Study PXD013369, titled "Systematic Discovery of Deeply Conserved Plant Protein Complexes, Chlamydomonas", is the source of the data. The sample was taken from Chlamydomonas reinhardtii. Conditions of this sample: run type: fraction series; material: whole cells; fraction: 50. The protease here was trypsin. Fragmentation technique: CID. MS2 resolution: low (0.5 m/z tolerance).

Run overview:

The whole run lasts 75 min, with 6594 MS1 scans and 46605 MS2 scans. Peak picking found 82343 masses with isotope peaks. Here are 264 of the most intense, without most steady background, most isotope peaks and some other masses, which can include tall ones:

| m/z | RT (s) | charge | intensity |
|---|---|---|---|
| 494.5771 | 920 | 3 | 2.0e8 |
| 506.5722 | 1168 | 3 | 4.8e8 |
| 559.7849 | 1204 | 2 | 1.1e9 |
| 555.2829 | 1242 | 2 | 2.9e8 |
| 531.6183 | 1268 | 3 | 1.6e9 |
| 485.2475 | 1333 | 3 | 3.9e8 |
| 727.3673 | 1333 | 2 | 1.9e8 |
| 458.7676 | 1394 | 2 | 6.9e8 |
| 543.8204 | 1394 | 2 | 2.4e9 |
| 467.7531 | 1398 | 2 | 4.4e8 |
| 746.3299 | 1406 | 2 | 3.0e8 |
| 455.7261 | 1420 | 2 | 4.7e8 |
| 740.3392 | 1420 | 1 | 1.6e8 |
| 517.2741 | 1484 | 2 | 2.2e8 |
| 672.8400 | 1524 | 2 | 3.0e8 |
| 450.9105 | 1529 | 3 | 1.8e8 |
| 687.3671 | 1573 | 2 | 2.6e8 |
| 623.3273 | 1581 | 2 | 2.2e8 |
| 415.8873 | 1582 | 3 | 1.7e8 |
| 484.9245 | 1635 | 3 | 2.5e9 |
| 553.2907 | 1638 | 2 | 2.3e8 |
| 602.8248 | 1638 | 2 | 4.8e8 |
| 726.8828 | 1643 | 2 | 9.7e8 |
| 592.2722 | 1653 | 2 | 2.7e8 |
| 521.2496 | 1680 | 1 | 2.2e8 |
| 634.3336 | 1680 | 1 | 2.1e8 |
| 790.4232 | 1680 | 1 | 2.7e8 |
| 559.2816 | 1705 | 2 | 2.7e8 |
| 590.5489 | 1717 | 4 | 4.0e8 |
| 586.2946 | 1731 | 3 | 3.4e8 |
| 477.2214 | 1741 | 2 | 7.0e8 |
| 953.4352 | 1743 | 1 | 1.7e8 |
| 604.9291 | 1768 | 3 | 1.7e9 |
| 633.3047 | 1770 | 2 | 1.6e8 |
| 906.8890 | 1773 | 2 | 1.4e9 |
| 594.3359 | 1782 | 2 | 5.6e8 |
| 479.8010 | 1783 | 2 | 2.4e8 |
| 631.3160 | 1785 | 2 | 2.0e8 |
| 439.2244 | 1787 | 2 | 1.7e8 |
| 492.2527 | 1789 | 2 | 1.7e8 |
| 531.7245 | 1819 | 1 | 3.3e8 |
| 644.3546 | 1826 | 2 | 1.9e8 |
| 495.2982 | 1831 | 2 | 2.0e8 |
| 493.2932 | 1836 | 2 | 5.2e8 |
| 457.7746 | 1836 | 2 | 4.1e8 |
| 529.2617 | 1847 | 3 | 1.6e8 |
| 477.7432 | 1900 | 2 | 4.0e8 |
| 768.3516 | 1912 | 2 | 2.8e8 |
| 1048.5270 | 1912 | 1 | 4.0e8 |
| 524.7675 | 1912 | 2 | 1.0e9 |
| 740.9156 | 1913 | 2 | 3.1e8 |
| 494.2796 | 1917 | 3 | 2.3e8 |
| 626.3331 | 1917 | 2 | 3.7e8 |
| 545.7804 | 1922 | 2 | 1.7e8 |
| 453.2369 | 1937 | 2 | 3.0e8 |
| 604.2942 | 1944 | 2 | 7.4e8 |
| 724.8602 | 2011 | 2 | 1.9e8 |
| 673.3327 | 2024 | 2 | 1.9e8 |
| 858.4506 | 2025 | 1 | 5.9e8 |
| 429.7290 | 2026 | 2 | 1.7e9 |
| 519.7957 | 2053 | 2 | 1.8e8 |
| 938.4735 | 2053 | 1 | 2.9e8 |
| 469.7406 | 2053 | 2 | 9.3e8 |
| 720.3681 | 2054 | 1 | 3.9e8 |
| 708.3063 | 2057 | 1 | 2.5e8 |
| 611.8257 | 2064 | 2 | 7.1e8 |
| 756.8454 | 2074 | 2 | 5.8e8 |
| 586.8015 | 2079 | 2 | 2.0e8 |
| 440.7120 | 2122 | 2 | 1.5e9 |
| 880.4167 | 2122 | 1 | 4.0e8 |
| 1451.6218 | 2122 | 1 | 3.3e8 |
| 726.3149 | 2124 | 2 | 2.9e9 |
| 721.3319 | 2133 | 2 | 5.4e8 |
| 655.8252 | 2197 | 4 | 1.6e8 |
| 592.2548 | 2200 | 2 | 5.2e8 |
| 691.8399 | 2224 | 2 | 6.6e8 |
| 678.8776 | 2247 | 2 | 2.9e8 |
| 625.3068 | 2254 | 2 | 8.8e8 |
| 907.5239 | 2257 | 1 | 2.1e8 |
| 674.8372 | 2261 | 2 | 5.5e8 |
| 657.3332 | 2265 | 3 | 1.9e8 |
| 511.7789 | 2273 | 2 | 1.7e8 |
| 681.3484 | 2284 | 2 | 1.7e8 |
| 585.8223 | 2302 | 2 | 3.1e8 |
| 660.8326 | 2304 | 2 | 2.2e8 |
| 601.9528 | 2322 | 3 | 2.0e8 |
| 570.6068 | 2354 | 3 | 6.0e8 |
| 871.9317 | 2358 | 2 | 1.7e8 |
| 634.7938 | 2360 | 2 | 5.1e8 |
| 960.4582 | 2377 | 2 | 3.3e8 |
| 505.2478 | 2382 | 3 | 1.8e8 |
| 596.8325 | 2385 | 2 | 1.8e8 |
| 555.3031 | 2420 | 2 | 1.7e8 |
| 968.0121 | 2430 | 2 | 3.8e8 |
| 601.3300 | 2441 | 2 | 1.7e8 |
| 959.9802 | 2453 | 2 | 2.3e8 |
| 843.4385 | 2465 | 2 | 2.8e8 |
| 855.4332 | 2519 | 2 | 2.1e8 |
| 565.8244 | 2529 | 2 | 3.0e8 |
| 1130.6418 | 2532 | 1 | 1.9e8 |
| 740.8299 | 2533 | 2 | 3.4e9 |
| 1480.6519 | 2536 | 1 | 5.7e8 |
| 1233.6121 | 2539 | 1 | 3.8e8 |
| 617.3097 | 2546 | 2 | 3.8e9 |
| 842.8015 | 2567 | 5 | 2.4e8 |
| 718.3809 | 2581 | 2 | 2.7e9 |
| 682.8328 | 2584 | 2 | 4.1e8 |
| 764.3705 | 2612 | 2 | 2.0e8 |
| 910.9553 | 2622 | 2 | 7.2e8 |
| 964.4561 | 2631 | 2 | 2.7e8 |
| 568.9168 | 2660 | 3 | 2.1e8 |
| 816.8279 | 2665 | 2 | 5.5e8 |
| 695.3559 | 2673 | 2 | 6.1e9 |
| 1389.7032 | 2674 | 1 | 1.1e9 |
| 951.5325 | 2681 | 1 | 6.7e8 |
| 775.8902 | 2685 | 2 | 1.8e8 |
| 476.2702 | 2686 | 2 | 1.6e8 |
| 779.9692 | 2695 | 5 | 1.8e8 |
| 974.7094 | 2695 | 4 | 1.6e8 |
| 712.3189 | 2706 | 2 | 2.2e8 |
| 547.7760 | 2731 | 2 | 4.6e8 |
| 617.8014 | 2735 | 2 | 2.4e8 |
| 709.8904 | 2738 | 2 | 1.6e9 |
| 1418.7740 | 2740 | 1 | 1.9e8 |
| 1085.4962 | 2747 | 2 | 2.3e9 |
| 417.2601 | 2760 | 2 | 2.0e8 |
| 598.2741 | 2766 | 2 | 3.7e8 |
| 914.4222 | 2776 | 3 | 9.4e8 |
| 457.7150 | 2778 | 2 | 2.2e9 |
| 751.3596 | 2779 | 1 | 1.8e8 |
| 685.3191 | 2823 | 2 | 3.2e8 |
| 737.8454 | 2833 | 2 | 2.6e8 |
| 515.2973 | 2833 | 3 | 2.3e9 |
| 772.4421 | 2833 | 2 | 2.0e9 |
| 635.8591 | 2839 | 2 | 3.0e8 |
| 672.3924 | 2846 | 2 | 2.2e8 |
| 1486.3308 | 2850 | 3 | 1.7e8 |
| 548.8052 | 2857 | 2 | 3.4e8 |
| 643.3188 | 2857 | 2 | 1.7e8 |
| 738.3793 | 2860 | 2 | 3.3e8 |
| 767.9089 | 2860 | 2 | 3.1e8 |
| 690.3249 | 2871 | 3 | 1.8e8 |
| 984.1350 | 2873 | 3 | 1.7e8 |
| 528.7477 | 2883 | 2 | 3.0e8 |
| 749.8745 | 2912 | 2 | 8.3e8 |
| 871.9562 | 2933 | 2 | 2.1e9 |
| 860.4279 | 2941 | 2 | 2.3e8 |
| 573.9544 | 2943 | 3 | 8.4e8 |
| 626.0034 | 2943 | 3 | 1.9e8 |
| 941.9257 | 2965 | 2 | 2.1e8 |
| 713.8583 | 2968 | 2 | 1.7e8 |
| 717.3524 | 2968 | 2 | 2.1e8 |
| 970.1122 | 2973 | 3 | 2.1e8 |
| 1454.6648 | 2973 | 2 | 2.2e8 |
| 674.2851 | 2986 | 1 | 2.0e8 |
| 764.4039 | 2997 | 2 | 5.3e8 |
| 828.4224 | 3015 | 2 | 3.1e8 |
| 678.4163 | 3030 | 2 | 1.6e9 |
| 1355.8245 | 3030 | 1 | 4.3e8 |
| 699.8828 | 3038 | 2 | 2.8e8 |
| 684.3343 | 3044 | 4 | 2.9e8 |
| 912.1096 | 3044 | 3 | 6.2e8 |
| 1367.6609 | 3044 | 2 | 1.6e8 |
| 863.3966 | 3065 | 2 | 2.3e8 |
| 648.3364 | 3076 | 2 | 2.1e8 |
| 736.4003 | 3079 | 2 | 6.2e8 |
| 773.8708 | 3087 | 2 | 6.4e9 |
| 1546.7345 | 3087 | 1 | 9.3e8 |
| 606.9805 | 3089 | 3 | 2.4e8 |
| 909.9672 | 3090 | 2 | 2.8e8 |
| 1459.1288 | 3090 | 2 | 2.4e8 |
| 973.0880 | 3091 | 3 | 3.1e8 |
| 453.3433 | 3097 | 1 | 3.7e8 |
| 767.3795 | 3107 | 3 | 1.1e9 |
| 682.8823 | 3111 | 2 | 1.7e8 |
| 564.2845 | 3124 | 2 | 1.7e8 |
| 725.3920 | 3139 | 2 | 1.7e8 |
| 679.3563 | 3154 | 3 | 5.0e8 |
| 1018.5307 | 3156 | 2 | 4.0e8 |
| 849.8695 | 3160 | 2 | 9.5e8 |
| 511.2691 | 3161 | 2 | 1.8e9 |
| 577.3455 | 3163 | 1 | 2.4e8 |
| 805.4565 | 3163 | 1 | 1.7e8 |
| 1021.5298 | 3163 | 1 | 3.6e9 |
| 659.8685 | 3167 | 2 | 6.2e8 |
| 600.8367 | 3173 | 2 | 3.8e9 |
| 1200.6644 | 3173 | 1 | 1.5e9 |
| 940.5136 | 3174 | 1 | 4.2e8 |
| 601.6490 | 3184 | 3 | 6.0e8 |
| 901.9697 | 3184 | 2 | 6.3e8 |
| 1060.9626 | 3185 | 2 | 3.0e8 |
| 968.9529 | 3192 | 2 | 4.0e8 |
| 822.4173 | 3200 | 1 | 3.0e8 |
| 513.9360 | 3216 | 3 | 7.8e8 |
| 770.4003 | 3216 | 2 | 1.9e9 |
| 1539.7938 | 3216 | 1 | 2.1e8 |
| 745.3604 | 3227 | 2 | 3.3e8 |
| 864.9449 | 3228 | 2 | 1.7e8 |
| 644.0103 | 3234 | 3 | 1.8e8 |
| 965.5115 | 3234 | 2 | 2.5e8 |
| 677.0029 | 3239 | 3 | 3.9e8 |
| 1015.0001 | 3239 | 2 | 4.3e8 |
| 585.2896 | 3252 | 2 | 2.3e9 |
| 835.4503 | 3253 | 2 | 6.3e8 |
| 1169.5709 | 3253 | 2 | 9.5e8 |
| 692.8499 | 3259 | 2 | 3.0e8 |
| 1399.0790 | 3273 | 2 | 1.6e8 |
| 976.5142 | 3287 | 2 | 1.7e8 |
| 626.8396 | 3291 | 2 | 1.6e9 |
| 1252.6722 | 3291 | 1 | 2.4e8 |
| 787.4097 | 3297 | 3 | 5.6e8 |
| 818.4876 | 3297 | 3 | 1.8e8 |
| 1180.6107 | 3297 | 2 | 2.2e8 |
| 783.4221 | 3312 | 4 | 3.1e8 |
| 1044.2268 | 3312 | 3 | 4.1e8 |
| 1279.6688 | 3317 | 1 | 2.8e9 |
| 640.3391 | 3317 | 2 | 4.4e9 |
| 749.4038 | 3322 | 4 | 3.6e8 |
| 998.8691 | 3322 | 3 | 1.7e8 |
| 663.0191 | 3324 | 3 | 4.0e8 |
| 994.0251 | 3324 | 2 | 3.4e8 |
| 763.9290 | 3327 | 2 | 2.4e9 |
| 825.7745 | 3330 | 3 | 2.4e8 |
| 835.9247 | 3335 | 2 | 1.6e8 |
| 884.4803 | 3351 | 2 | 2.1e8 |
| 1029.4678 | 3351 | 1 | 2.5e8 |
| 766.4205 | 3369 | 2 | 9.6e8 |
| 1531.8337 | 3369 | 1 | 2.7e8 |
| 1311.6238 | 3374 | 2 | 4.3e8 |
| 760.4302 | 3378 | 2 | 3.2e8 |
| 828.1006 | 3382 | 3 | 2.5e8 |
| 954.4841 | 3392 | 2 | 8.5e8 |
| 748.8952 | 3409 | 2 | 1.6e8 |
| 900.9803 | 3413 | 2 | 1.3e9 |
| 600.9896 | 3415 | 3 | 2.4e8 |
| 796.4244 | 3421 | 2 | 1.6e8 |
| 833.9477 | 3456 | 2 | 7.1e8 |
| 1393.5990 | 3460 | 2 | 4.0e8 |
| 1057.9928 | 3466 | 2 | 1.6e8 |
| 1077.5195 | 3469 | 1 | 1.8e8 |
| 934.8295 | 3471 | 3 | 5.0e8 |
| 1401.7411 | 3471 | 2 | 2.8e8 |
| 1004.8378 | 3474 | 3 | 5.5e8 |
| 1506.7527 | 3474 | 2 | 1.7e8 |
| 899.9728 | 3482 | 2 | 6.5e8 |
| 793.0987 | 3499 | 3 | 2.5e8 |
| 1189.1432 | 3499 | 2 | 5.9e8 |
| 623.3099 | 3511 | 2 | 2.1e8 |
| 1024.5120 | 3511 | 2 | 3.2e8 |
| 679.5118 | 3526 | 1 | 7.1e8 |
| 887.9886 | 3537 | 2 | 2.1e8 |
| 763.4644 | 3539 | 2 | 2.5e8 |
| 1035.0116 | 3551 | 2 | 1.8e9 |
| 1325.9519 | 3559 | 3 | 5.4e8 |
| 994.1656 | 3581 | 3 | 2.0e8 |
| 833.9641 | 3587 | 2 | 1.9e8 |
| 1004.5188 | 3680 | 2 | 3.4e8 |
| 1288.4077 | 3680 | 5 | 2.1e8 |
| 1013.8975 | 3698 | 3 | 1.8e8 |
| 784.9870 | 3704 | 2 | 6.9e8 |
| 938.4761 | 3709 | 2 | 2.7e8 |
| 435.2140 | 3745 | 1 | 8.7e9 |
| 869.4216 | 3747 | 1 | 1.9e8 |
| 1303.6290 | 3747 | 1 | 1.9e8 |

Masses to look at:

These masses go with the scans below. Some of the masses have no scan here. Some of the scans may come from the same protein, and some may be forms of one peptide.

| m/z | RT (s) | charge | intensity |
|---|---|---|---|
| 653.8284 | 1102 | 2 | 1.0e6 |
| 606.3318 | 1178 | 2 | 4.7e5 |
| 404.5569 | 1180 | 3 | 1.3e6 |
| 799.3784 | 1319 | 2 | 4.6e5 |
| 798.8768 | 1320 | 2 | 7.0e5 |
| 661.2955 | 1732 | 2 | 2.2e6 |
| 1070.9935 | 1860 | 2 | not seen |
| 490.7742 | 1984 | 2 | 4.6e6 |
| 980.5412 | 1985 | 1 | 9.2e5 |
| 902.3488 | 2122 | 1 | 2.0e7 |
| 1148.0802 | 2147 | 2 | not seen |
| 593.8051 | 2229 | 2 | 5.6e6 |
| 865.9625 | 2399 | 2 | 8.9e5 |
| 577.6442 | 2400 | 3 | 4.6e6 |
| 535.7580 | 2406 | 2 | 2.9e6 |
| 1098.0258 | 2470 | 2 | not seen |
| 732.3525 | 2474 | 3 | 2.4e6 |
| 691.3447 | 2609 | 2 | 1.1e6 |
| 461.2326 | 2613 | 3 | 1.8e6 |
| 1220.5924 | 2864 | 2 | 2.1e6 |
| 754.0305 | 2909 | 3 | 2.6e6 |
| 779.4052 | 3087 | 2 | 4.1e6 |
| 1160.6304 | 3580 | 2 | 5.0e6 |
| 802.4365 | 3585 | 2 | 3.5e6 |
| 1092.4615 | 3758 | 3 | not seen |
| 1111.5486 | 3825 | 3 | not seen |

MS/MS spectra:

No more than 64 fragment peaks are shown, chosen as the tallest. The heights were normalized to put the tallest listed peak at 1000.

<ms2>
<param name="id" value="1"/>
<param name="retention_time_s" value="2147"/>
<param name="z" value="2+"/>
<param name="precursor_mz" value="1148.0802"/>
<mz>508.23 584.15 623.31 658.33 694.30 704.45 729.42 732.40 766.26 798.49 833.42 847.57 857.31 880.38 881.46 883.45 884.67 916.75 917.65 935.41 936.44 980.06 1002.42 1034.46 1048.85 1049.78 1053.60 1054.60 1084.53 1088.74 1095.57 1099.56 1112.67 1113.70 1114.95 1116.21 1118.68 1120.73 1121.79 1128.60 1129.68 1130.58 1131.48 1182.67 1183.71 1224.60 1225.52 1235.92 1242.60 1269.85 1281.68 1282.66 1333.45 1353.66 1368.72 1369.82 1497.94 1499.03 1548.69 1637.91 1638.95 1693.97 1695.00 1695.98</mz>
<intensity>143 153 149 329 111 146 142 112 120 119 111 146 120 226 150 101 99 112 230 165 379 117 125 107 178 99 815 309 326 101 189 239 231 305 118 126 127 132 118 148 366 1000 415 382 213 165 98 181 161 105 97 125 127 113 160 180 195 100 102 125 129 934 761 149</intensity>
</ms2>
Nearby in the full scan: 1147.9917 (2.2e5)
Call: TQEATAPVESVEPVQAPASAGAGK, 90%
Annotation:
| m/z | ion |
|---|---|
| 658.33 | y8 |
| 729.42 | y9 |
| 798.49 | b8 |
| 847.57 | y18 2+ |
| 1053.60 | y12 |
| 1054.60 | y12 iso1 |
| 1095.57 | b11-H2O |
| 1113.70 | b11 |
| 1182.67 | y13 |
| 1183.71 | y13 iso1 |
| 1224.60 | b12-H2O |
| 1225.52 | b12-H2O iso1 |
| 1242.60 | b12 |
| 1281.68 | y14 |
| 1368.72 | y15 |
| 1497.94 | y16 |
| 1499.03 | y16 iso1 |
| 1637.91 | b16 |
| 1638.95 | b16 iso1 |
| 1693.97 | y18 |
| 1695.00 | y18 iso1 |

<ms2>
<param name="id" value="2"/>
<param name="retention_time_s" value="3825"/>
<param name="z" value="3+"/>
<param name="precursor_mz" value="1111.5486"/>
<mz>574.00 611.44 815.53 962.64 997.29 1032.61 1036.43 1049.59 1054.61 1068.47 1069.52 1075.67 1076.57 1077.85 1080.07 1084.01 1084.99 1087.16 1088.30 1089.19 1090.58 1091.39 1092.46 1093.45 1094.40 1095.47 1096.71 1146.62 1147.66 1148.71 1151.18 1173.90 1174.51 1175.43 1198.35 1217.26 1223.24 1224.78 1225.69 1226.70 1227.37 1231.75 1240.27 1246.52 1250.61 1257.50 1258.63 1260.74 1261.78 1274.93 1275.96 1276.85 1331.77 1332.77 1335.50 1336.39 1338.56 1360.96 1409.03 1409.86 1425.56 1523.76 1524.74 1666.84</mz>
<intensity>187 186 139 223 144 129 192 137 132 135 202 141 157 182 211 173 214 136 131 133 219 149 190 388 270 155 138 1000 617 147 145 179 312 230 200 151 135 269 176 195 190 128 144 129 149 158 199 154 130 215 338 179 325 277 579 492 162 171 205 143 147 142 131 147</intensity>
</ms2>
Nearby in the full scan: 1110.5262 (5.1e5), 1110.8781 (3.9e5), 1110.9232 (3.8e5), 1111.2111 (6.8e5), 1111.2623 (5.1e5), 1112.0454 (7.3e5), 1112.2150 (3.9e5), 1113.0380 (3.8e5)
Call: AENLSFPSSVVEFMQGYLGQPSFGFPEPLR via the M+2 peak, 85%; alternatively something unlisted, 15%
Annotation:
| m/z | ion |
|---|---|
| 574.00 | y10 2+ |
| 611.44 | y5 |
| 815.53 | y7 |
| 962.64 | y8 or y17 2+ |
| 1032.61 | b10 |
| 1036.43 | y18 2+ |
| 1049.59 | y9 |
| 1093.45 | b20 2+ |
| 1146.62 | y10 |
| 1147.66 | y10 iso1 |
| 1258.63 | b23 2+ |
| 1260.74 | b12 |
| 1261.78 | b12 iso1 |
| 1274.93 | y11 |
| 1331.77 | y12 |
| 1332.77 | y12 iso1 |
| 1335.50 | y24 2+ |
| 1360.96 | b25 2+ |
| 1409.03 | y25 2+ |
| 1666.84 | b15 |

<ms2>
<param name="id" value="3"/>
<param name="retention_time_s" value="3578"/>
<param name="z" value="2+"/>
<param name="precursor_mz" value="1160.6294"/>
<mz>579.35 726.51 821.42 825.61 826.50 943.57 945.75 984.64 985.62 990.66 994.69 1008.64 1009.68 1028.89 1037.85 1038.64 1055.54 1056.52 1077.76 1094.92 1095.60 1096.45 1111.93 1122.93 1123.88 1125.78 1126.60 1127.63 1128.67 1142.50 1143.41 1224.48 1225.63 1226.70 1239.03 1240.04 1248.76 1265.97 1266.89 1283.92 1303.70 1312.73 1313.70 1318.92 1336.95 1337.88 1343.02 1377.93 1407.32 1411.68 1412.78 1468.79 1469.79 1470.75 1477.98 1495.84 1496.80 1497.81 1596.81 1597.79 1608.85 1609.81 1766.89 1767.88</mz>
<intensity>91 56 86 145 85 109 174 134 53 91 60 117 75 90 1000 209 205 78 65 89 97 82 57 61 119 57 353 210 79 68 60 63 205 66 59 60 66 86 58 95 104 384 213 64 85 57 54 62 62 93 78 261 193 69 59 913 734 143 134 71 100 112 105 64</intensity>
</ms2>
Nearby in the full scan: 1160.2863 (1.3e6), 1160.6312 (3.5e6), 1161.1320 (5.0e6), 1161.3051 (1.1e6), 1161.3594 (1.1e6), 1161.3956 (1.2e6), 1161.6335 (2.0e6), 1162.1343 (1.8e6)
Call: FVPSPLAIPDQLVGNLSGPGWR, 60%; alternatively something unlisted, 40%
Annotation:
| m/z | ion |
|---|---|
| 825.61 | b8 |
| 826.50 | b8 iso1 |
| 943.57 | y9 |
| 945.75 | y18 2+ |
| 1037.85 | y20 2+ |
| 1283.92 | y12 |
| 1377.93 | b13 |
| 1477.98 | y14-H2O |
| 1495.84 | y14 |
| 1496.80 | y14 iso1 |
| 1608.85 | y15 |
| 1609.81 | y15 iso1 |

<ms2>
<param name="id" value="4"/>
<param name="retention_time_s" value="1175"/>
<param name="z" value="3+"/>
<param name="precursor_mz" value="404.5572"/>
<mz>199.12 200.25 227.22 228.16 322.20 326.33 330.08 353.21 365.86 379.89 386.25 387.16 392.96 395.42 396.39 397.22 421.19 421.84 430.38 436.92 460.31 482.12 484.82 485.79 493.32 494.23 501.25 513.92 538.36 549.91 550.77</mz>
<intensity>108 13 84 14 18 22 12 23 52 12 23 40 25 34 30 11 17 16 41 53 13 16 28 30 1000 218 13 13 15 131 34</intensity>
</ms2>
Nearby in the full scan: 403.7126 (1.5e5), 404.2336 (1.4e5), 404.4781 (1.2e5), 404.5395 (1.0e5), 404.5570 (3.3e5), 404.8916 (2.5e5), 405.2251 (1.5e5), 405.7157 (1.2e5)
Call: IIINSNIHC(cam)K, 90%
Annotation:
| m/z | ion |
|---|---|
| 199.12 | a2 |
| 227.22 | b2 |
| 436.92 | y7 2+ |
| 493.32 | y8 2+ |
| 549.91 | y9 2+ |

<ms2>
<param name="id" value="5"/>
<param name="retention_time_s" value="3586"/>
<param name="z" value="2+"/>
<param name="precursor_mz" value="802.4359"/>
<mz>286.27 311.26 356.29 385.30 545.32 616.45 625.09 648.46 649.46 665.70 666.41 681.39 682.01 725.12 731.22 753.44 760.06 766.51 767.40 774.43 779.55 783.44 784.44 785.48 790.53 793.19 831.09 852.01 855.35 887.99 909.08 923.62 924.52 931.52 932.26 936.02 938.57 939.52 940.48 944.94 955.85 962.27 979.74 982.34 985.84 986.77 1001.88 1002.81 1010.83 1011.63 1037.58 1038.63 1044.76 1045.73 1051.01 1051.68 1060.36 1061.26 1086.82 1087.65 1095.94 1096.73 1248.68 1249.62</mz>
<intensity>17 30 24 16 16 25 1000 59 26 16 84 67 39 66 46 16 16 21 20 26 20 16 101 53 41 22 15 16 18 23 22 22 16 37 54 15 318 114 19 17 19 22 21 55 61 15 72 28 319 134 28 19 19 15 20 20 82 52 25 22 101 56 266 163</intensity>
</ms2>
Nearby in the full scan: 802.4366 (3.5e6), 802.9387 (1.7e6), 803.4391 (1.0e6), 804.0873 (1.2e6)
Call: ELIPNVPFQMLFR, 90%
Annotation:
| m/z | ion |
|---|---|
| 356.29 | b3 |
| 625.09 | y10 2+ |
| 648.46 | b6-H2O |
| 666.41 | b6 |
| 681.39 | y11 2+ |
| 938.57 | y7 |
| 939.52 | y7 iso1 |
| 1037.58 | y8 |
| 1248.68 | y10 |
| 1249.62 | y10 iso1 |

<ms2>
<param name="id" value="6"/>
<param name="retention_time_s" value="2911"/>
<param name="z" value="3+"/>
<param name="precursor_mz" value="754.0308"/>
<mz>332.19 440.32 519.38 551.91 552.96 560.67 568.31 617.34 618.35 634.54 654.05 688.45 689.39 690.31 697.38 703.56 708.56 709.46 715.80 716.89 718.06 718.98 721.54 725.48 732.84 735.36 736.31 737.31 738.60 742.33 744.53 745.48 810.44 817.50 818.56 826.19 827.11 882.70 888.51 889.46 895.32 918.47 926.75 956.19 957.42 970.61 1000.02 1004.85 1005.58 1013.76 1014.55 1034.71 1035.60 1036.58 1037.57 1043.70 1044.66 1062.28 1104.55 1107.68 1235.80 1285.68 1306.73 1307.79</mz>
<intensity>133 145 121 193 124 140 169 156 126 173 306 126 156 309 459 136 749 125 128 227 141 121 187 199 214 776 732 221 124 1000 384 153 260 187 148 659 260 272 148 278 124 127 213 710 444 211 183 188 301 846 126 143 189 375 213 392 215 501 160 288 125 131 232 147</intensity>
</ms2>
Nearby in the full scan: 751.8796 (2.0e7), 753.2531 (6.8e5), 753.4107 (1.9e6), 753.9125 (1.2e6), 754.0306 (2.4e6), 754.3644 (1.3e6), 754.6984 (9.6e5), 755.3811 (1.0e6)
Call: HPDFLSGEATTFFIEQHQR, 99%
Annotation:
| m/z | ion |
|---|---|
| 332.19 | b3-H2O |
| 440.32 | y3 |
| 519.38 | b10-H2O 2+ |
| 568.31 | y4 |
| 654.05 | y10 2+ |
| 689.39 | y11 2+ |
| 697.38 | y5 or b6 |
| 708.56 | y18 3+ |
| 716.89 | b13-H2O 2+ |
| 810.44 | y6 |
| 826.19 | y14 2+ |
| 882.70 | y15 2+ |
| 956.19 | y16 2+ |
| 970.61 | b17-H2O 2+ |
| 1013.76 | y17 2+ |
| 1034.71 | b18-H2O 2+ |
| 1043.70 | b18 2+ |
| 1062.28 | y18 2+ |
| 1104.55 | y8 |
| 1306.73 | y10 |
| 1307.79 | y10 iso1 |

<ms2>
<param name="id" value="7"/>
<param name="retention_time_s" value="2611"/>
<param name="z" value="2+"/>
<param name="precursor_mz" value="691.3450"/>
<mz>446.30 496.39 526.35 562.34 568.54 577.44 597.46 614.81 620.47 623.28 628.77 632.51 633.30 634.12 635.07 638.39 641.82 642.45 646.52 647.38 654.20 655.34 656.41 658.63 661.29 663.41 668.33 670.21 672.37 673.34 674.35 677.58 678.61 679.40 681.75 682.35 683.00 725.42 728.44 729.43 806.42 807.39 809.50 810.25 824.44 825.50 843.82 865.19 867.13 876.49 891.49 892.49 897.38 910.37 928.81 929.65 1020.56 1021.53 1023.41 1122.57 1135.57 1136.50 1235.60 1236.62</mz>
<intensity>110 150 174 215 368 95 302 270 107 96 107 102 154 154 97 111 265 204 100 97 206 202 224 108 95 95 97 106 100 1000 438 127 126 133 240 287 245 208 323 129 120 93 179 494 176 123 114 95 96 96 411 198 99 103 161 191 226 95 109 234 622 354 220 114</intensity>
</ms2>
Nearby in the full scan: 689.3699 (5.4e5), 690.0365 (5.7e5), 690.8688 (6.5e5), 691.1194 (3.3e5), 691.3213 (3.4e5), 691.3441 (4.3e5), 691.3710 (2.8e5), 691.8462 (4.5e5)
Call: VFDEYMTHVLK, 99%
Annotation:
| m/z | ion |
|---|---|
| 446.30 | y7 2+ |
| 496.39 | y4 |
| 568.54 | y9 2+ |
| 597.46 | y5 |
| 641.82 | y10 2+ |
| 654.20 | b5 |
| 682.35 | precursor-H2O 2+ |
| 728.44 | y6 |
| 729.43 | y6 iso1 |
| 891.49 | y7 |
| 892.49 | y7 iso1 |
| 1020.56 | y8 |
| 1021.53 | y8 iso1 |
| 1023.41 | b8 |
| 1122.57 | b9 |
| 1135.57 | y9 |
| 1136.50 | y9 iso1 |
| 1235.60 | b10 |
| 1236.62 | b10 iso1 |

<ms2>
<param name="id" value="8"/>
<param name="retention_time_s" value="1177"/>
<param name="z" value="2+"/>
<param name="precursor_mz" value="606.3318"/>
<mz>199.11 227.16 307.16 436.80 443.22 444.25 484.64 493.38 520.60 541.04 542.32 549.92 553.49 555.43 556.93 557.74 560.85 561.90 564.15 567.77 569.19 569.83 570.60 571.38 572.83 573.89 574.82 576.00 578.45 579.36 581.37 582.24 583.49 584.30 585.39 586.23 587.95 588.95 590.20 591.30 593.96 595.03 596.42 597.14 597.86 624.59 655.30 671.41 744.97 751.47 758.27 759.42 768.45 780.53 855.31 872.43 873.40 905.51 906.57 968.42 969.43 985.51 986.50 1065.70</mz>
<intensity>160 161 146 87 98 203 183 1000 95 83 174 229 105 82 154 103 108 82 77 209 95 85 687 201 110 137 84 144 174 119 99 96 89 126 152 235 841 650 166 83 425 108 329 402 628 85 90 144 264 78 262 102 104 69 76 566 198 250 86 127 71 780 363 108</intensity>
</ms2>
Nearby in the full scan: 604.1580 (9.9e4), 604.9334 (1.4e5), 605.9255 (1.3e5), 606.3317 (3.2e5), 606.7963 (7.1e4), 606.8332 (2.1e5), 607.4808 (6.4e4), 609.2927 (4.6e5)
Same neutral mass as scan 4, in a different charge state and at about the same time. Shared peaks include scan 4's b2, y7 2+, y8 2+ and y9 2+.
Call: IIINSNIHC(cam)K, 99%
Annotation:
| m/z | ion |
|---|---|
| 199.11 | a2 |
| 227.16 | b2 |
| 307.16 | y2 |
| 436.80 | y7 2+ |
| 444.25 | y3 |
| 493.38 | y8 2+ |
| 549.92 | y9 2+ |
| 597.14 | precursor-H2O 2+ |
| 655.30 | b6 |
| 671.41 | y5 |
| 751.47 | b7-NH3 |
| 758.27 | y6 |
| 759.42 | y6 iso1 |
| 768.45 | b7 |
| 855.31 | y7-NH3 |
| 872.43 | y7 |
| 873.40 | y7 iso1 |
| 905.51 | b8 |
| 906.57 | b8 iso1 |
| 968.42 | y8-NH3 |
| 969.43 | y8-NH3 iso1 |
| 985.51 | y8 |
| 986.50 | y8 iso1 |
| 1065.70 | b9 |

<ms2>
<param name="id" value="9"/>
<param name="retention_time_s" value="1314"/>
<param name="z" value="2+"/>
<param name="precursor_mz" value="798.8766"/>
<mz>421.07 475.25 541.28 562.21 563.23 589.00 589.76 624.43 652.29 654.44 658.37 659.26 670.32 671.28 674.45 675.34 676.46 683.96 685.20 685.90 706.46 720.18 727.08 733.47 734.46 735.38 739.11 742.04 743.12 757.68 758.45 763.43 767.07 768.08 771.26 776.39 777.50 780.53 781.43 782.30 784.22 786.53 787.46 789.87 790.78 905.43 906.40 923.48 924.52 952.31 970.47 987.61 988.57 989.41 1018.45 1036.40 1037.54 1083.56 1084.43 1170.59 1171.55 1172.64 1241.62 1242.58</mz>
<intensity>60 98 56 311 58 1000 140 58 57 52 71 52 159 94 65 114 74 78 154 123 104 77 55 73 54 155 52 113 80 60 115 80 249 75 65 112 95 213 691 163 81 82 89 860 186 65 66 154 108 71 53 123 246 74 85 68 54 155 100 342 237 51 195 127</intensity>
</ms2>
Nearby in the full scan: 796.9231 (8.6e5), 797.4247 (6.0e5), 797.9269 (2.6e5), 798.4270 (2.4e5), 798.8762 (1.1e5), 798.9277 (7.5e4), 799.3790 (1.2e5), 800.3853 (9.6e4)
Call: INGAASC(cam)M(ox)TLSGTAAR, 99%
Annotation:
| m/z | ion |
|---|---|
| 475.25 | y5 |
| 562.21 | y6 |
| 563.23 | y6 iso1 |
| 658.37 | y7-NH3 |
| 674.45 | b7 |
| 675.34 | y7 |
| 758.45 | y8-H2O |
| 776.39 | y8 |
| 789.87 | precursor-H2O 2+ |
| 906.40 | y9-NH3 |
| 923.48 | y9 |
| 924.52 | y9 iso1 |
| 1018.45 | b10-NH3 |
| 1083.56 | y10 |
| 1084.43 | y10 iso1 |
| 1170.59 | y11 |
| 1171.55 | y11 iso1 |
| 1241.62 | y12 |
| 1242.58 | y12 iso1 |

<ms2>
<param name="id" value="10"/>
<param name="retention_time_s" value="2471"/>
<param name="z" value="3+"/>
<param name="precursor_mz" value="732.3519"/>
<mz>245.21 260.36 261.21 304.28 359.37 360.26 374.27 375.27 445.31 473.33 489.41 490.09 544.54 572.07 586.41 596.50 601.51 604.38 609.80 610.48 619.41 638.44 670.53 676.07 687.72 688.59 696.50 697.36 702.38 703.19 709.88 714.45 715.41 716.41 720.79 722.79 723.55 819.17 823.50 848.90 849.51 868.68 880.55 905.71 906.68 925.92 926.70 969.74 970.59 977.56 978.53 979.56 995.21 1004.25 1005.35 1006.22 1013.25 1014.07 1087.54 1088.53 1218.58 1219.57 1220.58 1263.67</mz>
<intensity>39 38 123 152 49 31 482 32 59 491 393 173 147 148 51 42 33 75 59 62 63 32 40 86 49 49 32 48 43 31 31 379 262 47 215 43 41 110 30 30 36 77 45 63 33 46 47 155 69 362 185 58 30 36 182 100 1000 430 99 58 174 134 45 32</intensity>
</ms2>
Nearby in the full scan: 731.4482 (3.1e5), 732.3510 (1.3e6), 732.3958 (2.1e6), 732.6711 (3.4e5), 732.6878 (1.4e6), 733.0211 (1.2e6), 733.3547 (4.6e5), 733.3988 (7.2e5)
Call: AVSSDVYVHEMPGGQYTNLK, 99%
Annotation:
| m/z | ion |
|---|---|
| 260.36 | y2 |
| 374.27 | y3 |
| 375.27 | y3 iso1 |
| 489.41 | y9 2+ |
| 544.54 | b10 2+ |
| 609.80 | b11 2+ |
| 619.41 | y11 2+ |
| 638.44 | y5 |
| 676.07 | y18 3+ |
| 819.17 | y14 2+ |
| 823.50 | y7 |
| 868.68 | y15 2+ |
| 880.55 | y8 |
| 925.92 | y16 2+ |
| 969.74 | y17 2+ |
| 977.56 | y9 |
| 978.53 | y9 iso1 |
| 1013.25 | y18 2+ |
| 1087.54 | b10 |
| 1088.53 | b10 iso1 |
| 1218.58 | b11 |
| 1219.57 | b11 iso1 |

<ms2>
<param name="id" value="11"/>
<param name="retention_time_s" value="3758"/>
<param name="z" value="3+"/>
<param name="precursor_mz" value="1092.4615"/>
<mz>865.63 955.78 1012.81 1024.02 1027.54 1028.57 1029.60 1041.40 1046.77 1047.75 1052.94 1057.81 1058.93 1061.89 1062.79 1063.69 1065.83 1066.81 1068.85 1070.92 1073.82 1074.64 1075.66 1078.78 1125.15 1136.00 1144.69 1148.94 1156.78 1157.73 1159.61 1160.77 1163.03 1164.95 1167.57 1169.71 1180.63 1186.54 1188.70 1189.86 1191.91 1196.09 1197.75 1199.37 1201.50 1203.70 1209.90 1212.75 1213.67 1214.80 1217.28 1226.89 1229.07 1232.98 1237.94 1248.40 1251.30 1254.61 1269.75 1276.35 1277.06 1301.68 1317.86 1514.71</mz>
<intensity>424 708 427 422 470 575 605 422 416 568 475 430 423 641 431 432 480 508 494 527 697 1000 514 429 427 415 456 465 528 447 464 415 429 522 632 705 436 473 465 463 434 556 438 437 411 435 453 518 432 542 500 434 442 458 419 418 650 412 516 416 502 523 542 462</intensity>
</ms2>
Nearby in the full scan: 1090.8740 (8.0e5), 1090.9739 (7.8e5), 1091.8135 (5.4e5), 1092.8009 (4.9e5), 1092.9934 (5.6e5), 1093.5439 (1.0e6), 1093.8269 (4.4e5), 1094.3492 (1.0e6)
Call: no confident match

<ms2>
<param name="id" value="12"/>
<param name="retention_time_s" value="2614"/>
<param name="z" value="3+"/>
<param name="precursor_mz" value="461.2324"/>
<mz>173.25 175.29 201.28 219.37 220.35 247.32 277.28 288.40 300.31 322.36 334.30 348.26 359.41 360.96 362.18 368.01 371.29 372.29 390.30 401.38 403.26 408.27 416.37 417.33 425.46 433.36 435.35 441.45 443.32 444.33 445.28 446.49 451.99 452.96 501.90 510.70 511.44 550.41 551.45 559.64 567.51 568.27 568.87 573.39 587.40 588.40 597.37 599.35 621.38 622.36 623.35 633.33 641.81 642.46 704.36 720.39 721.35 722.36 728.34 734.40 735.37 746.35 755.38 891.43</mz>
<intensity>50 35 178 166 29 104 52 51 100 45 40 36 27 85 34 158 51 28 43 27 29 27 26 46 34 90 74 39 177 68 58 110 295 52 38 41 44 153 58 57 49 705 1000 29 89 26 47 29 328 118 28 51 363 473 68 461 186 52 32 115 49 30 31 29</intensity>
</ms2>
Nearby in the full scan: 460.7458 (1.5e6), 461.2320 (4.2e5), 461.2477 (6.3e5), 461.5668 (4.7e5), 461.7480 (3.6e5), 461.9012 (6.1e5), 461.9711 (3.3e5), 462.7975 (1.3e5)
The same neutral mass as scan 7, at another charge and at about the same time. Recurring here: scan 7's y5, y6, y7, y7 2+, y9 2+ and y10 2+.
Call: VFDEYMTHVLK, 99%
Annotation:
| m/z | ion |
|---|---|
| 247.32 | b2 |
| 359.41 | y3 |
| 446.49 | y7 2+ |
| 568.27 | y9 2+ |
| 597.37 | y5 |
| 641.81 | y10 2+ |
| 728.34 | y6 |
| 891.43 | y7 |

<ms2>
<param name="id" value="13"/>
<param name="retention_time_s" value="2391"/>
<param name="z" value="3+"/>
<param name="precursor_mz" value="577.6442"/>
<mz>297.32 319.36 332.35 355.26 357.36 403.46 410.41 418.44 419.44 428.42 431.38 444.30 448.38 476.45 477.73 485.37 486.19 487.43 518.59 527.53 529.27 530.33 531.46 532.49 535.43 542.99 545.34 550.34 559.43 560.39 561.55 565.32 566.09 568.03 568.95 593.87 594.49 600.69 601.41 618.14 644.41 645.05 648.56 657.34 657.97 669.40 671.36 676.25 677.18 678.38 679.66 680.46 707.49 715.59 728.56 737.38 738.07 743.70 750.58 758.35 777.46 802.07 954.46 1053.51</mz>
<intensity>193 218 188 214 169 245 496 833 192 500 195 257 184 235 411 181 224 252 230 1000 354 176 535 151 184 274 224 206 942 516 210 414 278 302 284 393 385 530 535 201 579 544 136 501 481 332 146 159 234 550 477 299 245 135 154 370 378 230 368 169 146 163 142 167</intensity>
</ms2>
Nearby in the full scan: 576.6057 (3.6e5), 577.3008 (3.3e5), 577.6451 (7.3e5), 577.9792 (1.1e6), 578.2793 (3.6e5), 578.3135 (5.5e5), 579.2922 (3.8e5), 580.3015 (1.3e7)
Call: AGEDATGRPVVFIVSGR, 99%
Annotation:
| m/z | ion |
|---|---|
| 319.36 | y3 |
| 355.26 | b4-H2O |
| 418.44 | y4 |
| 419.44 | y4 iso1 |
| 428.42 | b9 2+ |
| 444.30 | b5 |
| 477.73 | b10 2+ |
| 487.43 | y9 2+ |
| 518.59 | b11-H2O 2+ |
| 527.53 | b11 2+ |
| 531.46 | y5 |
| 532.49 | y5 iso1 |
| 545.34 | b6 |
| 565.32 | y10 2+ |
| 593.87 | y11 2+ |
| 644.41 | y12 2+ |
| 648.56 | b13-H2O 2+ |
| 657.34 | b13 2+ |
| 678.38 | y6 |
| 737.38 | y14 2+ |
| 750.58 | b15 2+ |
| 758.35 | b8 |
| 777.46 | y7 |
| 802.07 | y15 2+ |
| 954.46 | b10 |
| 1053.51 | b11 |

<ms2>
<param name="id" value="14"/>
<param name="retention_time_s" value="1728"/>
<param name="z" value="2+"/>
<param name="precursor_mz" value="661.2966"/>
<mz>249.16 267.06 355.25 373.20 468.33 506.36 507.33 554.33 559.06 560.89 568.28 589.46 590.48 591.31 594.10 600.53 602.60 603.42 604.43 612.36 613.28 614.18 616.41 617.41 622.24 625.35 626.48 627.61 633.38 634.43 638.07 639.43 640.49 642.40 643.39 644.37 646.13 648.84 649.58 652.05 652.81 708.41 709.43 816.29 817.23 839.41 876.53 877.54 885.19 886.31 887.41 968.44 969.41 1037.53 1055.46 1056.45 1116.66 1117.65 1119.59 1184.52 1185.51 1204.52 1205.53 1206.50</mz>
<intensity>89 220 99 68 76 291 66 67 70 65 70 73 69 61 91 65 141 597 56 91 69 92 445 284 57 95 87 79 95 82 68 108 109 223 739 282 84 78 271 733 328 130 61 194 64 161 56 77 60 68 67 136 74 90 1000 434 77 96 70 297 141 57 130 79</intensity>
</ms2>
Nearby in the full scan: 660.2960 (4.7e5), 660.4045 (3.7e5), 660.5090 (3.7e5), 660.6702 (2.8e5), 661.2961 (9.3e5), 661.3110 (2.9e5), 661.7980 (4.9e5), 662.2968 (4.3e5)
Call: HESEMSDAFIR, 99%
Annotation:
| m/z | ion |
|---|---|
| 249.16 | b2-H2O |
| 267.06 | b2 |
| 506.36 | y4 |
| 507.33 | y4 iso1 |
| 614.18 | b5 |
| 652.05 | precursor-H2O 2+ |
| 708.41 | y6 |
| 709.43 | y6 iso1 |
| 816.29 | b7 |
| 817.23 | b7 iso1 |
| 839.41 | y7 |
| 968.44 | y8 |
| 969.41 | y8 iso1 |
| 1037.53 | y9-H2O |
| 1055.46 | y9 |
| 1056.45 | y9 iso1 |
| 1184.52 | y10 |
| 1185.51 | y10 iso1 |

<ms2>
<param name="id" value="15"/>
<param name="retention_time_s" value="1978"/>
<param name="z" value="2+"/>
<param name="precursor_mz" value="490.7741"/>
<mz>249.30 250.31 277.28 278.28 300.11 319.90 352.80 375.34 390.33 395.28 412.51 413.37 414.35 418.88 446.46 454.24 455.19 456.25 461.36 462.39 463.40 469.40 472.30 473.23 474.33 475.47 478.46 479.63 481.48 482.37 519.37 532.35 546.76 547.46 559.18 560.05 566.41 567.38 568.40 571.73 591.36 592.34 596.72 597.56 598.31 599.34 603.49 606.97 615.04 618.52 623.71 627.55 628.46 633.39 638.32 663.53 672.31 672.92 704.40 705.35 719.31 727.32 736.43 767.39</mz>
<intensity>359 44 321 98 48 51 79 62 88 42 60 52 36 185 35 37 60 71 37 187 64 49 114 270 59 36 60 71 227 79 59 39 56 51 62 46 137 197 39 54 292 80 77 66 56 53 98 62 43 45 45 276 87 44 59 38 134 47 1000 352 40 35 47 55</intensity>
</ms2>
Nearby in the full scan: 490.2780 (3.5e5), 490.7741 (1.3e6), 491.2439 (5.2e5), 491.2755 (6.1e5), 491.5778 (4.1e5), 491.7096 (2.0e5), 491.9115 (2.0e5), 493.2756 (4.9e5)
Call: YLLESTVR, 95%
Annotation:
| m/z | ion |
|---|---|
| 249.30 | a2 |
| 277.28 | b2 |
| 375.34 | y3 |
| 390.33 | b3 |
| 462.39 | y4 |
| 463.40 | y4 iso1 |
| 519.37 | b4 |
| 591.36 | y5 |
| 592.34 | y5 iso1 |
| 704.40 | y6 |
| 705.35 | y6 iso1 |

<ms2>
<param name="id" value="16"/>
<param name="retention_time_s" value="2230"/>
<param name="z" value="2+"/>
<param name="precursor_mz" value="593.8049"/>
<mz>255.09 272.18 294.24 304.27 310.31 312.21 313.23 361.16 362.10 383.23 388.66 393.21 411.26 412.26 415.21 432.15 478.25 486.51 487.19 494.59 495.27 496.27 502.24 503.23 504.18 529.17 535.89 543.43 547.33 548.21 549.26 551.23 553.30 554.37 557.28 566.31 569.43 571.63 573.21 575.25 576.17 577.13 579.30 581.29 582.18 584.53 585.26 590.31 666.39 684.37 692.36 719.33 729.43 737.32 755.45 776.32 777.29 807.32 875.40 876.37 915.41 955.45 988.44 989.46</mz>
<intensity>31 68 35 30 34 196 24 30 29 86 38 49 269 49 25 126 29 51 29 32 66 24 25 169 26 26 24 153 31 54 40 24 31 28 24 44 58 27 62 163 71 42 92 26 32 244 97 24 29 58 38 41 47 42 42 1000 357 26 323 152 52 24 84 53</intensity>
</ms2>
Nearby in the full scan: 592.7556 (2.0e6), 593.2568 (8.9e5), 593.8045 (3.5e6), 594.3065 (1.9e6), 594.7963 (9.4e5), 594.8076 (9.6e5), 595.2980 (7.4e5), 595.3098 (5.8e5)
Call: TPIVWSAC(cam)PR, 99%
Annotation:
| m/z | ion |
|---|---|
| 255.09 | y2-NH3 |
| 272.18 | y2 |
| 294.24 | b3-H2O |
| 312.21 | b3 |
| 383.23 | a4 |
| 393.21 | b4-H2O |
| 411.26 | b4 |
| 412.26 | b4 iso1 |
| 415.21 | y3-NH3 |
| 432.15 | y3 |
| 503.23 | y4 |
| 504.18 | y4 iso1 |
| 543.43 | y9 2+ |
| 573.21 | y5-NH3 |
| 579.30 | b5-H2O |
| 590.31 | y5 |
| 666.39 | b6-H2O |
| 684.37 | b6 |
| 737.32 | b7-H2O |
| 755.45 | b7 |
| 776.32 | y6 |
| 777.29 | y6 iso1 |
| 875.40 | y7 |
| 876.37 | y7 iso1 |
| 915.41 | b8 |
| 988.44 | y8 |
| 989.46 | y8 iso1 |

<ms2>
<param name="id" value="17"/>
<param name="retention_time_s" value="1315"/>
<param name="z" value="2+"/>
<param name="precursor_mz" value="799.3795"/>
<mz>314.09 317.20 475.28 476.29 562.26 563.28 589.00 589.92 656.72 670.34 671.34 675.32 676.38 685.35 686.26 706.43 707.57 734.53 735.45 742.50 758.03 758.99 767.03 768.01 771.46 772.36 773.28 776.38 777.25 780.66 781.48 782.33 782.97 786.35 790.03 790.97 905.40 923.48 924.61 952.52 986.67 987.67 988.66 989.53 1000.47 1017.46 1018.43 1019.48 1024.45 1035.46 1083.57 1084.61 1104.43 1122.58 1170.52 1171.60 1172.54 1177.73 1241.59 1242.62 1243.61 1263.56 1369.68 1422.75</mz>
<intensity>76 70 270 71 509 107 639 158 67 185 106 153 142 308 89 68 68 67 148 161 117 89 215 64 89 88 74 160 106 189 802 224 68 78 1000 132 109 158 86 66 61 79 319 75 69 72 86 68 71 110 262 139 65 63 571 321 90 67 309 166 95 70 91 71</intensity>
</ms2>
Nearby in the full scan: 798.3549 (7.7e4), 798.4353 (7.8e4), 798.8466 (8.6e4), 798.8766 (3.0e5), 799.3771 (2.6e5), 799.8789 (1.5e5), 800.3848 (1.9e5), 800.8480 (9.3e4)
Call: INGAASC(cam)M(ox)TLSGTAAR via the M+1 peak, 99%
Annotation:
| m/z | ion |
|---|---|
| 317.20 | y3 |
| 475.28 | y5 |
| 476.29 | y5 iso1 |
| 562.26 | y6 |
| 563.28 | y6 iso1 |
| 656.72 | y13 2+ |
| 675.32 | y7 |
| 685.35 | y14 2+ |
| 742.50 | y15 2+ |
| 776.38 | y8 |
| 790.03 | precursor-H2O 2+ |
| 905.40 | b9-NH3 |
| 923.48 | y9 |
| 924.61 | y9 iso1 |
| 1017.46 | b10-H2O |
| 1018.43 | b10-NH3 |
| 1019.48 | b10-NH3 iso1 |
| 1035.46 | b10 |
| 1083.57 | y10 |
| 1084.61 | y10 iso1 |
| 1104.43 | b11-H2O |
| 1122.58 | b11 |
| 1170.52 | y11 |
| 1171.60 | y11 iso1 |
| 1241.59 | y12 |
| 1242.62 | y12 iso1 |
| 1263.56 | b13-NH3 |
| 1369.68 | y14 |
| 1422.75 | b15 |

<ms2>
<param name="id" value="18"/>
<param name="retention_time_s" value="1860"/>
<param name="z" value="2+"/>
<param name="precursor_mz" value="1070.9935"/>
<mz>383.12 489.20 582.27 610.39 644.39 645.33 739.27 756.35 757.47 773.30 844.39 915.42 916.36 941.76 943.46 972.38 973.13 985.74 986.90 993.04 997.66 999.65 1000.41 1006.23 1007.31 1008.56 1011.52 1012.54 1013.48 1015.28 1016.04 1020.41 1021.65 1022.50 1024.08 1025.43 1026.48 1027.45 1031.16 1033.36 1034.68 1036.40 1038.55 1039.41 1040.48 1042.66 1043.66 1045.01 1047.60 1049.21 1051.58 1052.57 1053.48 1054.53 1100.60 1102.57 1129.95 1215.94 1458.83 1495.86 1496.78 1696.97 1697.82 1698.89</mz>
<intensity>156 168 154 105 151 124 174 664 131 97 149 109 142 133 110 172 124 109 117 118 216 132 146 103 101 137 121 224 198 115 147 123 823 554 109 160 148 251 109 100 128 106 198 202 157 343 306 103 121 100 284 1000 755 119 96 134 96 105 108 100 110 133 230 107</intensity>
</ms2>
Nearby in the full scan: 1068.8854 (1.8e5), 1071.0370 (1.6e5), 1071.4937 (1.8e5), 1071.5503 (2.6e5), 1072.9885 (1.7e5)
Call: EGAGQPAAEEVN(deam)AAAEPAAEEK via the M+1 peak, 50%; alternatively EGAGQ(deam)PAAEEVNAAAEPAAEEK via the M+1 peak, 10%; alternatively EGAGQPAAEEVNAAAEPAAEEK via the M+2 peak, 5%; alternatively something unlisted, 35%
The extra dalton could be deamidation or an isotope peak.
Annotation under the best match:
| m/z | ion |
|---|---|
| 644.39 | y6 |
| 756.35 | y7-NH3 or y15-H2O 2+ |
| 773.30 | y7 |
| 844.39 | y8 |
| 915.42 | y9 |
| 1006.23 | y21 2+ |
| 1021.65 | b11-H2O |
| 1022.50 | b11-H2O iso1 |
| 1039.41 | b11 |
| 1040.48 | b11 iso1 |
| 1458.83 | y14 |
| 1496.78 | b16 |
| 1697.82 | y17 |
| 1698.89 | y17 iso1 |

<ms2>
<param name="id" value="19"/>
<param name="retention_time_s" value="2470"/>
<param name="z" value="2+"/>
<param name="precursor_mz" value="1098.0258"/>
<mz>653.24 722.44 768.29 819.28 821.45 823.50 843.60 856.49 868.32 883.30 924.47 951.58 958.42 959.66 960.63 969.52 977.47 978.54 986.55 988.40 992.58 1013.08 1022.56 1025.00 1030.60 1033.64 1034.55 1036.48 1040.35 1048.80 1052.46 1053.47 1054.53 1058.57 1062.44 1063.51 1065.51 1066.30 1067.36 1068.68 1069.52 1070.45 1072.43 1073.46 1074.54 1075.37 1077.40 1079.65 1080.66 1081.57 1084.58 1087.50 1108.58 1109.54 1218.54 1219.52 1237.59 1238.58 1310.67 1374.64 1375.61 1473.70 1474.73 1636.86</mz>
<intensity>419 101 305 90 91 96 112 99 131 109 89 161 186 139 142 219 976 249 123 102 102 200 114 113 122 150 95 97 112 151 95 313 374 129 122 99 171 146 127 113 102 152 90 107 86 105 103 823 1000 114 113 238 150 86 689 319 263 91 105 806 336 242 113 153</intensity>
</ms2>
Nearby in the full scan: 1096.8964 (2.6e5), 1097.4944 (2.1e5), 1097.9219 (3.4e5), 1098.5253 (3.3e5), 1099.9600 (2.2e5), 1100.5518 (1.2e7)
The same neutral mass as scan 10, in a different charge state and at about the same time. Shared peaks include that scan's b10, b11, y7, y9, y17 2+ and y18 2+.
Call: AVSSDVYVHEMPGGQYTNLK, 99%
Annotation:
| m/z | ion |
|---|---|
| 722.44 | b7 |
| 821.45 | b8 |
| 823.50 | y7 |
| 958.42 | b9 |
| 969.52 | y17 2+ |
| 977.47 | y9 |
| 978.54 | y9 iso1 |
| 1013.08 | y18 2+ |
| 1053.47 | y19-H2O 2+ |
| 1087.50 | b10 |
| 1108.58 | y10 |
| 1109.54 | y10 iso1 |
| 1218.54 | b11 |
| 1219.52 | b11 iso1 |
| 1237.59 | y11 |
| 1238.58 | y11 iso1 |
| 1374.64 | y12 |
| 1375.61 | y12 iso1 |
| 1473.70 | y13 |
| 1474.73 | y13 iso1 |
| 1636.86 | y14 |

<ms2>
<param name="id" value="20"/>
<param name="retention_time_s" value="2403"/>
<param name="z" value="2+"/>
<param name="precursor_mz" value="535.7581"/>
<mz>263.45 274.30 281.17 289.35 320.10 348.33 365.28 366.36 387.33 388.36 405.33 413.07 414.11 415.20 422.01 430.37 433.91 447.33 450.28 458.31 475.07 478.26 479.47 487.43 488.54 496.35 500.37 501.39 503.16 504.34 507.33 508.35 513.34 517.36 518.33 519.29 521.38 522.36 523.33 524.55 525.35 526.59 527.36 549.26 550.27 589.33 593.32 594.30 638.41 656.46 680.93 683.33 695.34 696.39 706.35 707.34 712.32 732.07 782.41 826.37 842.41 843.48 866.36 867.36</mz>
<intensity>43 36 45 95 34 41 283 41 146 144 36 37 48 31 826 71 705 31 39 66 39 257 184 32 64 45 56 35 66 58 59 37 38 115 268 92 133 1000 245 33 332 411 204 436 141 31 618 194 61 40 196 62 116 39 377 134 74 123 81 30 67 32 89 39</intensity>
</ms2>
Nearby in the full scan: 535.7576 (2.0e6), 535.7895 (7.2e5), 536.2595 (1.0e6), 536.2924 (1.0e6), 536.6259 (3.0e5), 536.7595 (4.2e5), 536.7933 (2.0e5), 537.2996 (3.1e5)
Call: GFC(cam)LAPYSR, 99%
Annotation:
| m/z | ion |
|---|---|
| 365.28 | b3 |
| 366.36 | b3 iso1 |
| 433.91 | y7 2+ |
| 450.28 | a4 |
| 478.26 | b4 |
| 522.36 | y4 |
| 523.33 | y4 iso1 |
| 526.59 | precursor-H2O 2+ |
| 549.26 | b5 |
| 550.27 | b5 iso1 |
| 593.32 | y5 |
| 594.30 | y5 iso1 |
| 706.35 | y6 |
| 707.34 | y6 iso1 |
| 866.36 | y7 |
| 867.36 | y7 iso1 |

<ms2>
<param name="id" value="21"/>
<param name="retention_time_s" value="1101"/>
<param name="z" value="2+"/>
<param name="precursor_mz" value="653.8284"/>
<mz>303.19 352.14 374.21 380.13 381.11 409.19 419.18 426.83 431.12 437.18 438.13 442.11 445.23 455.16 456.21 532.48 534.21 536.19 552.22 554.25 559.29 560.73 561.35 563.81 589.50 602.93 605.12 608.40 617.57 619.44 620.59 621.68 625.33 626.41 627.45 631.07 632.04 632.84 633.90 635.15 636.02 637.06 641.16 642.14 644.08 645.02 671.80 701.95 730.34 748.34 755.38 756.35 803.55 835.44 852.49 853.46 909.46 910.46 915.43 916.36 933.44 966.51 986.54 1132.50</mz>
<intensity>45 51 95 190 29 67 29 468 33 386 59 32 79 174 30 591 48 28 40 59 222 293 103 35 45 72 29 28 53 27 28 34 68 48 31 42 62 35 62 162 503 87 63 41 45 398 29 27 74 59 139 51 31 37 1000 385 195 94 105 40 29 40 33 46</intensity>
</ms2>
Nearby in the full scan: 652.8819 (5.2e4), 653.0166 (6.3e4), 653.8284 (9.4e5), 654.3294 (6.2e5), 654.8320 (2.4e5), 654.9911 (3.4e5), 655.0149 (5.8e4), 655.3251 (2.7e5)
Call: EGGPGGPPVNAAQR, 99%
Annotation:
| m/z | ion |
|---|---|
| 303.19 | y2 |
| 374.21 | y3 |
| 380.13 | b5-H2O |
| 381.11 | b5-H2O iso1 |
| 426.83 | y8 2+ |
| 437.18 | b6-H2O |
| 438.13 | b6-H2O iso1 |
| 445.23 | y4 |
| 455.16 | b6 |
| 456.21 | b6 iso1 |
| 532.48 | y11 2+ |
| 534.21 | b7-H2O |
| 552.22 | b7 |
| 559.29 | y5 |
| 560.73 | y12 2+ |
| 645.02 | precursor-H2O 2+ |
| 730.34 | b9-H2O |
| 748.34 | b9 |
| 755.38 | y7 |
| 756.35 | y7 iso1 |
| 835.44 | y8-NH3 |
| 852.49 | y8 |
| 853.46 | y8 iso1 |
| 909.46 | y9 |
| 910.46 | y9 iso1 |
| 915.43 | b11-H2O |
| 933.44 | b11 |
| 966.51 | y10 |
| 986.54 | b12-H2O |
| 1132.50 | b13 |

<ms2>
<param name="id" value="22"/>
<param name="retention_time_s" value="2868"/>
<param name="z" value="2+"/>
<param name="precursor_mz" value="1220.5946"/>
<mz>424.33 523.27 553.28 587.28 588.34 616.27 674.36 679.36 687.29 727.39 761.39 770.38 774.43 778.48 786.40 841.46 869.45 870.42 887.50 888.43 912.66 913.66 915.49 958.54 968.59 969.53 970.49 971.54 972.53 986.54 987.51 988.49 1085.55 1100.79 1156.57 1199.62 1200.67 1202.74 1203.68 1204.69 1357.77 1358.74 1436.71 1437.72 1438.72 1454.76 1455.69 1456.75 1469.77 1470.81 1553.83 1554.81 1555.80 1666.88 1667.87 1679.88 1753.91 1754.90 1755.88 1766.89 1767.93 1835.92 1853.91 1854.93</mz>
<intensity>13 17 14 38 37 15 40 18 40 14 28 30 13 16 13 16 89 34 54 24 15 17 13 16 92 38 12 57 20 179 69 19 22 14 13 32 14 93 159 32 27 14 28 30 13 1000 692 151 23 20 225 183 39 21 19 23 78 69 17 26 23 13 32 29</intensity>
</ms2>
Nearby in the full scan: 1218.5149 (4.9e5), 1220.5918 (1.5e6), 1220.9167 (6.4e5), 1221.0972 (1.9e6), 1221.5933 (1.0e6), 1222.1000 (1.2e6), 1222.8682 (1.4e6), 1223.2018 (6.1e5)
Call: AAVEC(cam)GVSIVPGTNNPLSSPDEAR, 99%
Annotation:
| m/z | ion |
|---|---|
| 587.28 | y5 |
| 674.36 | y6 |
| 687.29 | b7 |
| 761.39 | y7 |
| 774.43 | b8 |
| 869.45 | b9-H2O |
| 887.50 | b9 |
| 888.43 | b9 iso1 |
| 968.59 | b10-H2O |
| 971.54 | y9 |
| 972.53 | y9 iso1 |
| 986.54 | b10 |
| 987.51 | b10 iso1 |
| 1085.55 | y10 |
| 1199.62 | y11 |
| 1200.67 | y11 iso1 |
| 1357.77 | y13 |
| 1358.74 | y13 iso1 |
| 1436.71 | y14-H2O |
| 1437.72 | y14-NH3 |
| 1438.72 | y14-NH3 iso1 |
| 1454.76 | y14 |
| 1455.69 | y14 iso1 |
| 1469.77 | b15 |
| 1470.81 | b15 iso1 |
| 1553.83 | y15 |
| 1554.81 | y15 iso1 |
| 1666.88 | y16 |
| 1667.87 | y16 iso1 |
| 1679.88 | b17 |
| 1753.91 | y17 |
| 1754.90 | y17 iso1 |
| 1766.89 | b18 |
| 1767.93 | b18 iso1 |
| 1853.91 | b19 |
| 1854.93 | b19 iso1 |

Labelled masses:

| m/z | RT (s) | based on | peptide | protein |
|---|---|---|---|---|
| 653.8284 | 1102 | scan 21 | EGGPGGPPVNAAQR | Pherophorin domain-containing protein (A0A2K3E7T6) |
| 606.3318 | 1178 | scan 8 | IIINSNIHC(cam)K | Pherophorin domain-containing protein (A0A2K3E7T6) |
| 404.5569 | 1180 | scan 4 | IIINSNIHC(cam)K | Pherophorin domain-containing protein (A0A2K3E7T6) |
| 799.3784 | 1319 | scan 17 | INGAASC(cam)M(ox)TLSGTAAR via the M+1 peak | Pherophorin domain-containing protein (A0A2K3E7T6) |
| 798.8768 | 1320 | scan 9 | INGAASC(cam)M(ox)TLSGTAAR | Pherophorin domain-containing protein (A0A2K3E7T6) |
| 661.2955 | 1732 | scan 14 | HESEMSDAFIR | Uncharacterized protein (A0A2K3DMK8) |
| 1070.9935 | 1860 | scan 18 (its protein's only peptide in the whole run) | EGAGQPAAEEVN(deam)AAAEPAAEEK via the M+1 peak (only a guess) | HP domain-containing protein (A0A2K3D4C8), if the peptide is right (rests on one peptide) |
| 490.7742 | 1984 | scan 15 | YLLESTVR | Pherophorin domain-containing protein (A0A2K3E7T6) |
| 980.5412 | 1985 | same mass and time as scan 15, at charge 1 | YLLESTVR | Pherophorin domain-containing protein (A0A2K3E7T6) |
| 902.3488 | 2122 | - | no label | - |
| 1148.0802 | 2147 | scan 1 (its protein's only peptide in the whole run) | TQEATAPVESVEPVQAPASAGAGK | HP domain-containing protein (A0A2K3D4C8) (rests on one peptide) |
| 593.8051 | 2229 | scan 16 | TPIVWSAC(cam)PR | Pherophorin domain-containing protein (A0A2K3E7T6) |
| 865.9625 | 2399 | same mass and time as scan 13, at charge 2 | AGEDATGRPVVFIVSGR | Pherophorin domain-containing protein (A0A2K3E7T6) |
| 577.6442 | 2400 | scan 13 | AGEDATGRPVVFIVSGR | Pherophorin domain-containing protein (A0A2K3E7T6) |
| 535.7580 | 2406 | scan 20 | GFC(cam)LAPYSR | Pherophorin domain-containing protein (A0A2K3E7T6) |
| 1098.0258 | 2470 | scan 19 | AVSSDVYVHEMPGGQYTNLK | Uncharacterized protein (A0A2K3DMK8) |
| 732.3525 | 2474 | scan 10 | AVSSDVYVHEMPGGQYTNLK | Uncharacterized protein (A0A2K3DMK8) |
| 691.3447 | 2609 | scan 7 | VFDEYMTHVLK | Uncharacterized protein (A0A2K3DMK8) |
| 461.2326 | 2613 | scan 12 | VFDEYMTHVLK | Uncharacterized protein (A0A2K3DMK8) |
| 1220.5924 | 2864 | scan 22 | AAVEC(cam)GVSIVPGTNNPLSSPDEAR | Uncharacterized protein (A0A2K3DMK8) |
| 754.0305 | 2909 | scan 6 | HPDFLSGEATTFFIEQHQR | Uncharacterized protein (A0A2K3DMK8) |
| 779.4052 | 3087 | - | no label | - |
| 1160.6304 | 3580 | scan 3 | FVPSPLAIPDQLVGNLSGPGWR (uncertain) | Uncharacterized protein (A0A2K3DMK8), if the peptide is right |
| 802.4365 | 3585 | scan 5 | ELIPNVPFQMLFR | Uncharacterized protein (A0A2K3DMK8) |
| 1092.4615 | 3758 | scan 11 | no label | - |
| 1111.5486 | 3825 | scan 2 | AENLSFPSSVVEFMQGYLGQPSFGFPEPLR via the M+2 peak | Uncharacterized protein (A0A2K3DMK8) |

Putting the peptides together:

- Scans 2, 5, 6, 7, 10, 12, 14, 19 and 22: 7 peptides of Uncharacterized protein (CHLRE_06g258700v5, A0A2K3DMK8). These scans cover residues 62-85, 113-123, 194-212, 364-376, 585-604, 664-693 and 746-756 of its 946 residues. Scan 3 may belong here too.
- Scans 4, 8, 9, 13, 15, 16, 17, 20 and 21: 7 peptides of Pherophorin domain-containing protein (CHLRE_01g047265v5, A0A2K3E7T6). These scans cover residues 421-446, 450-473, 496-519 and 1141-1150 of its 1294 residues.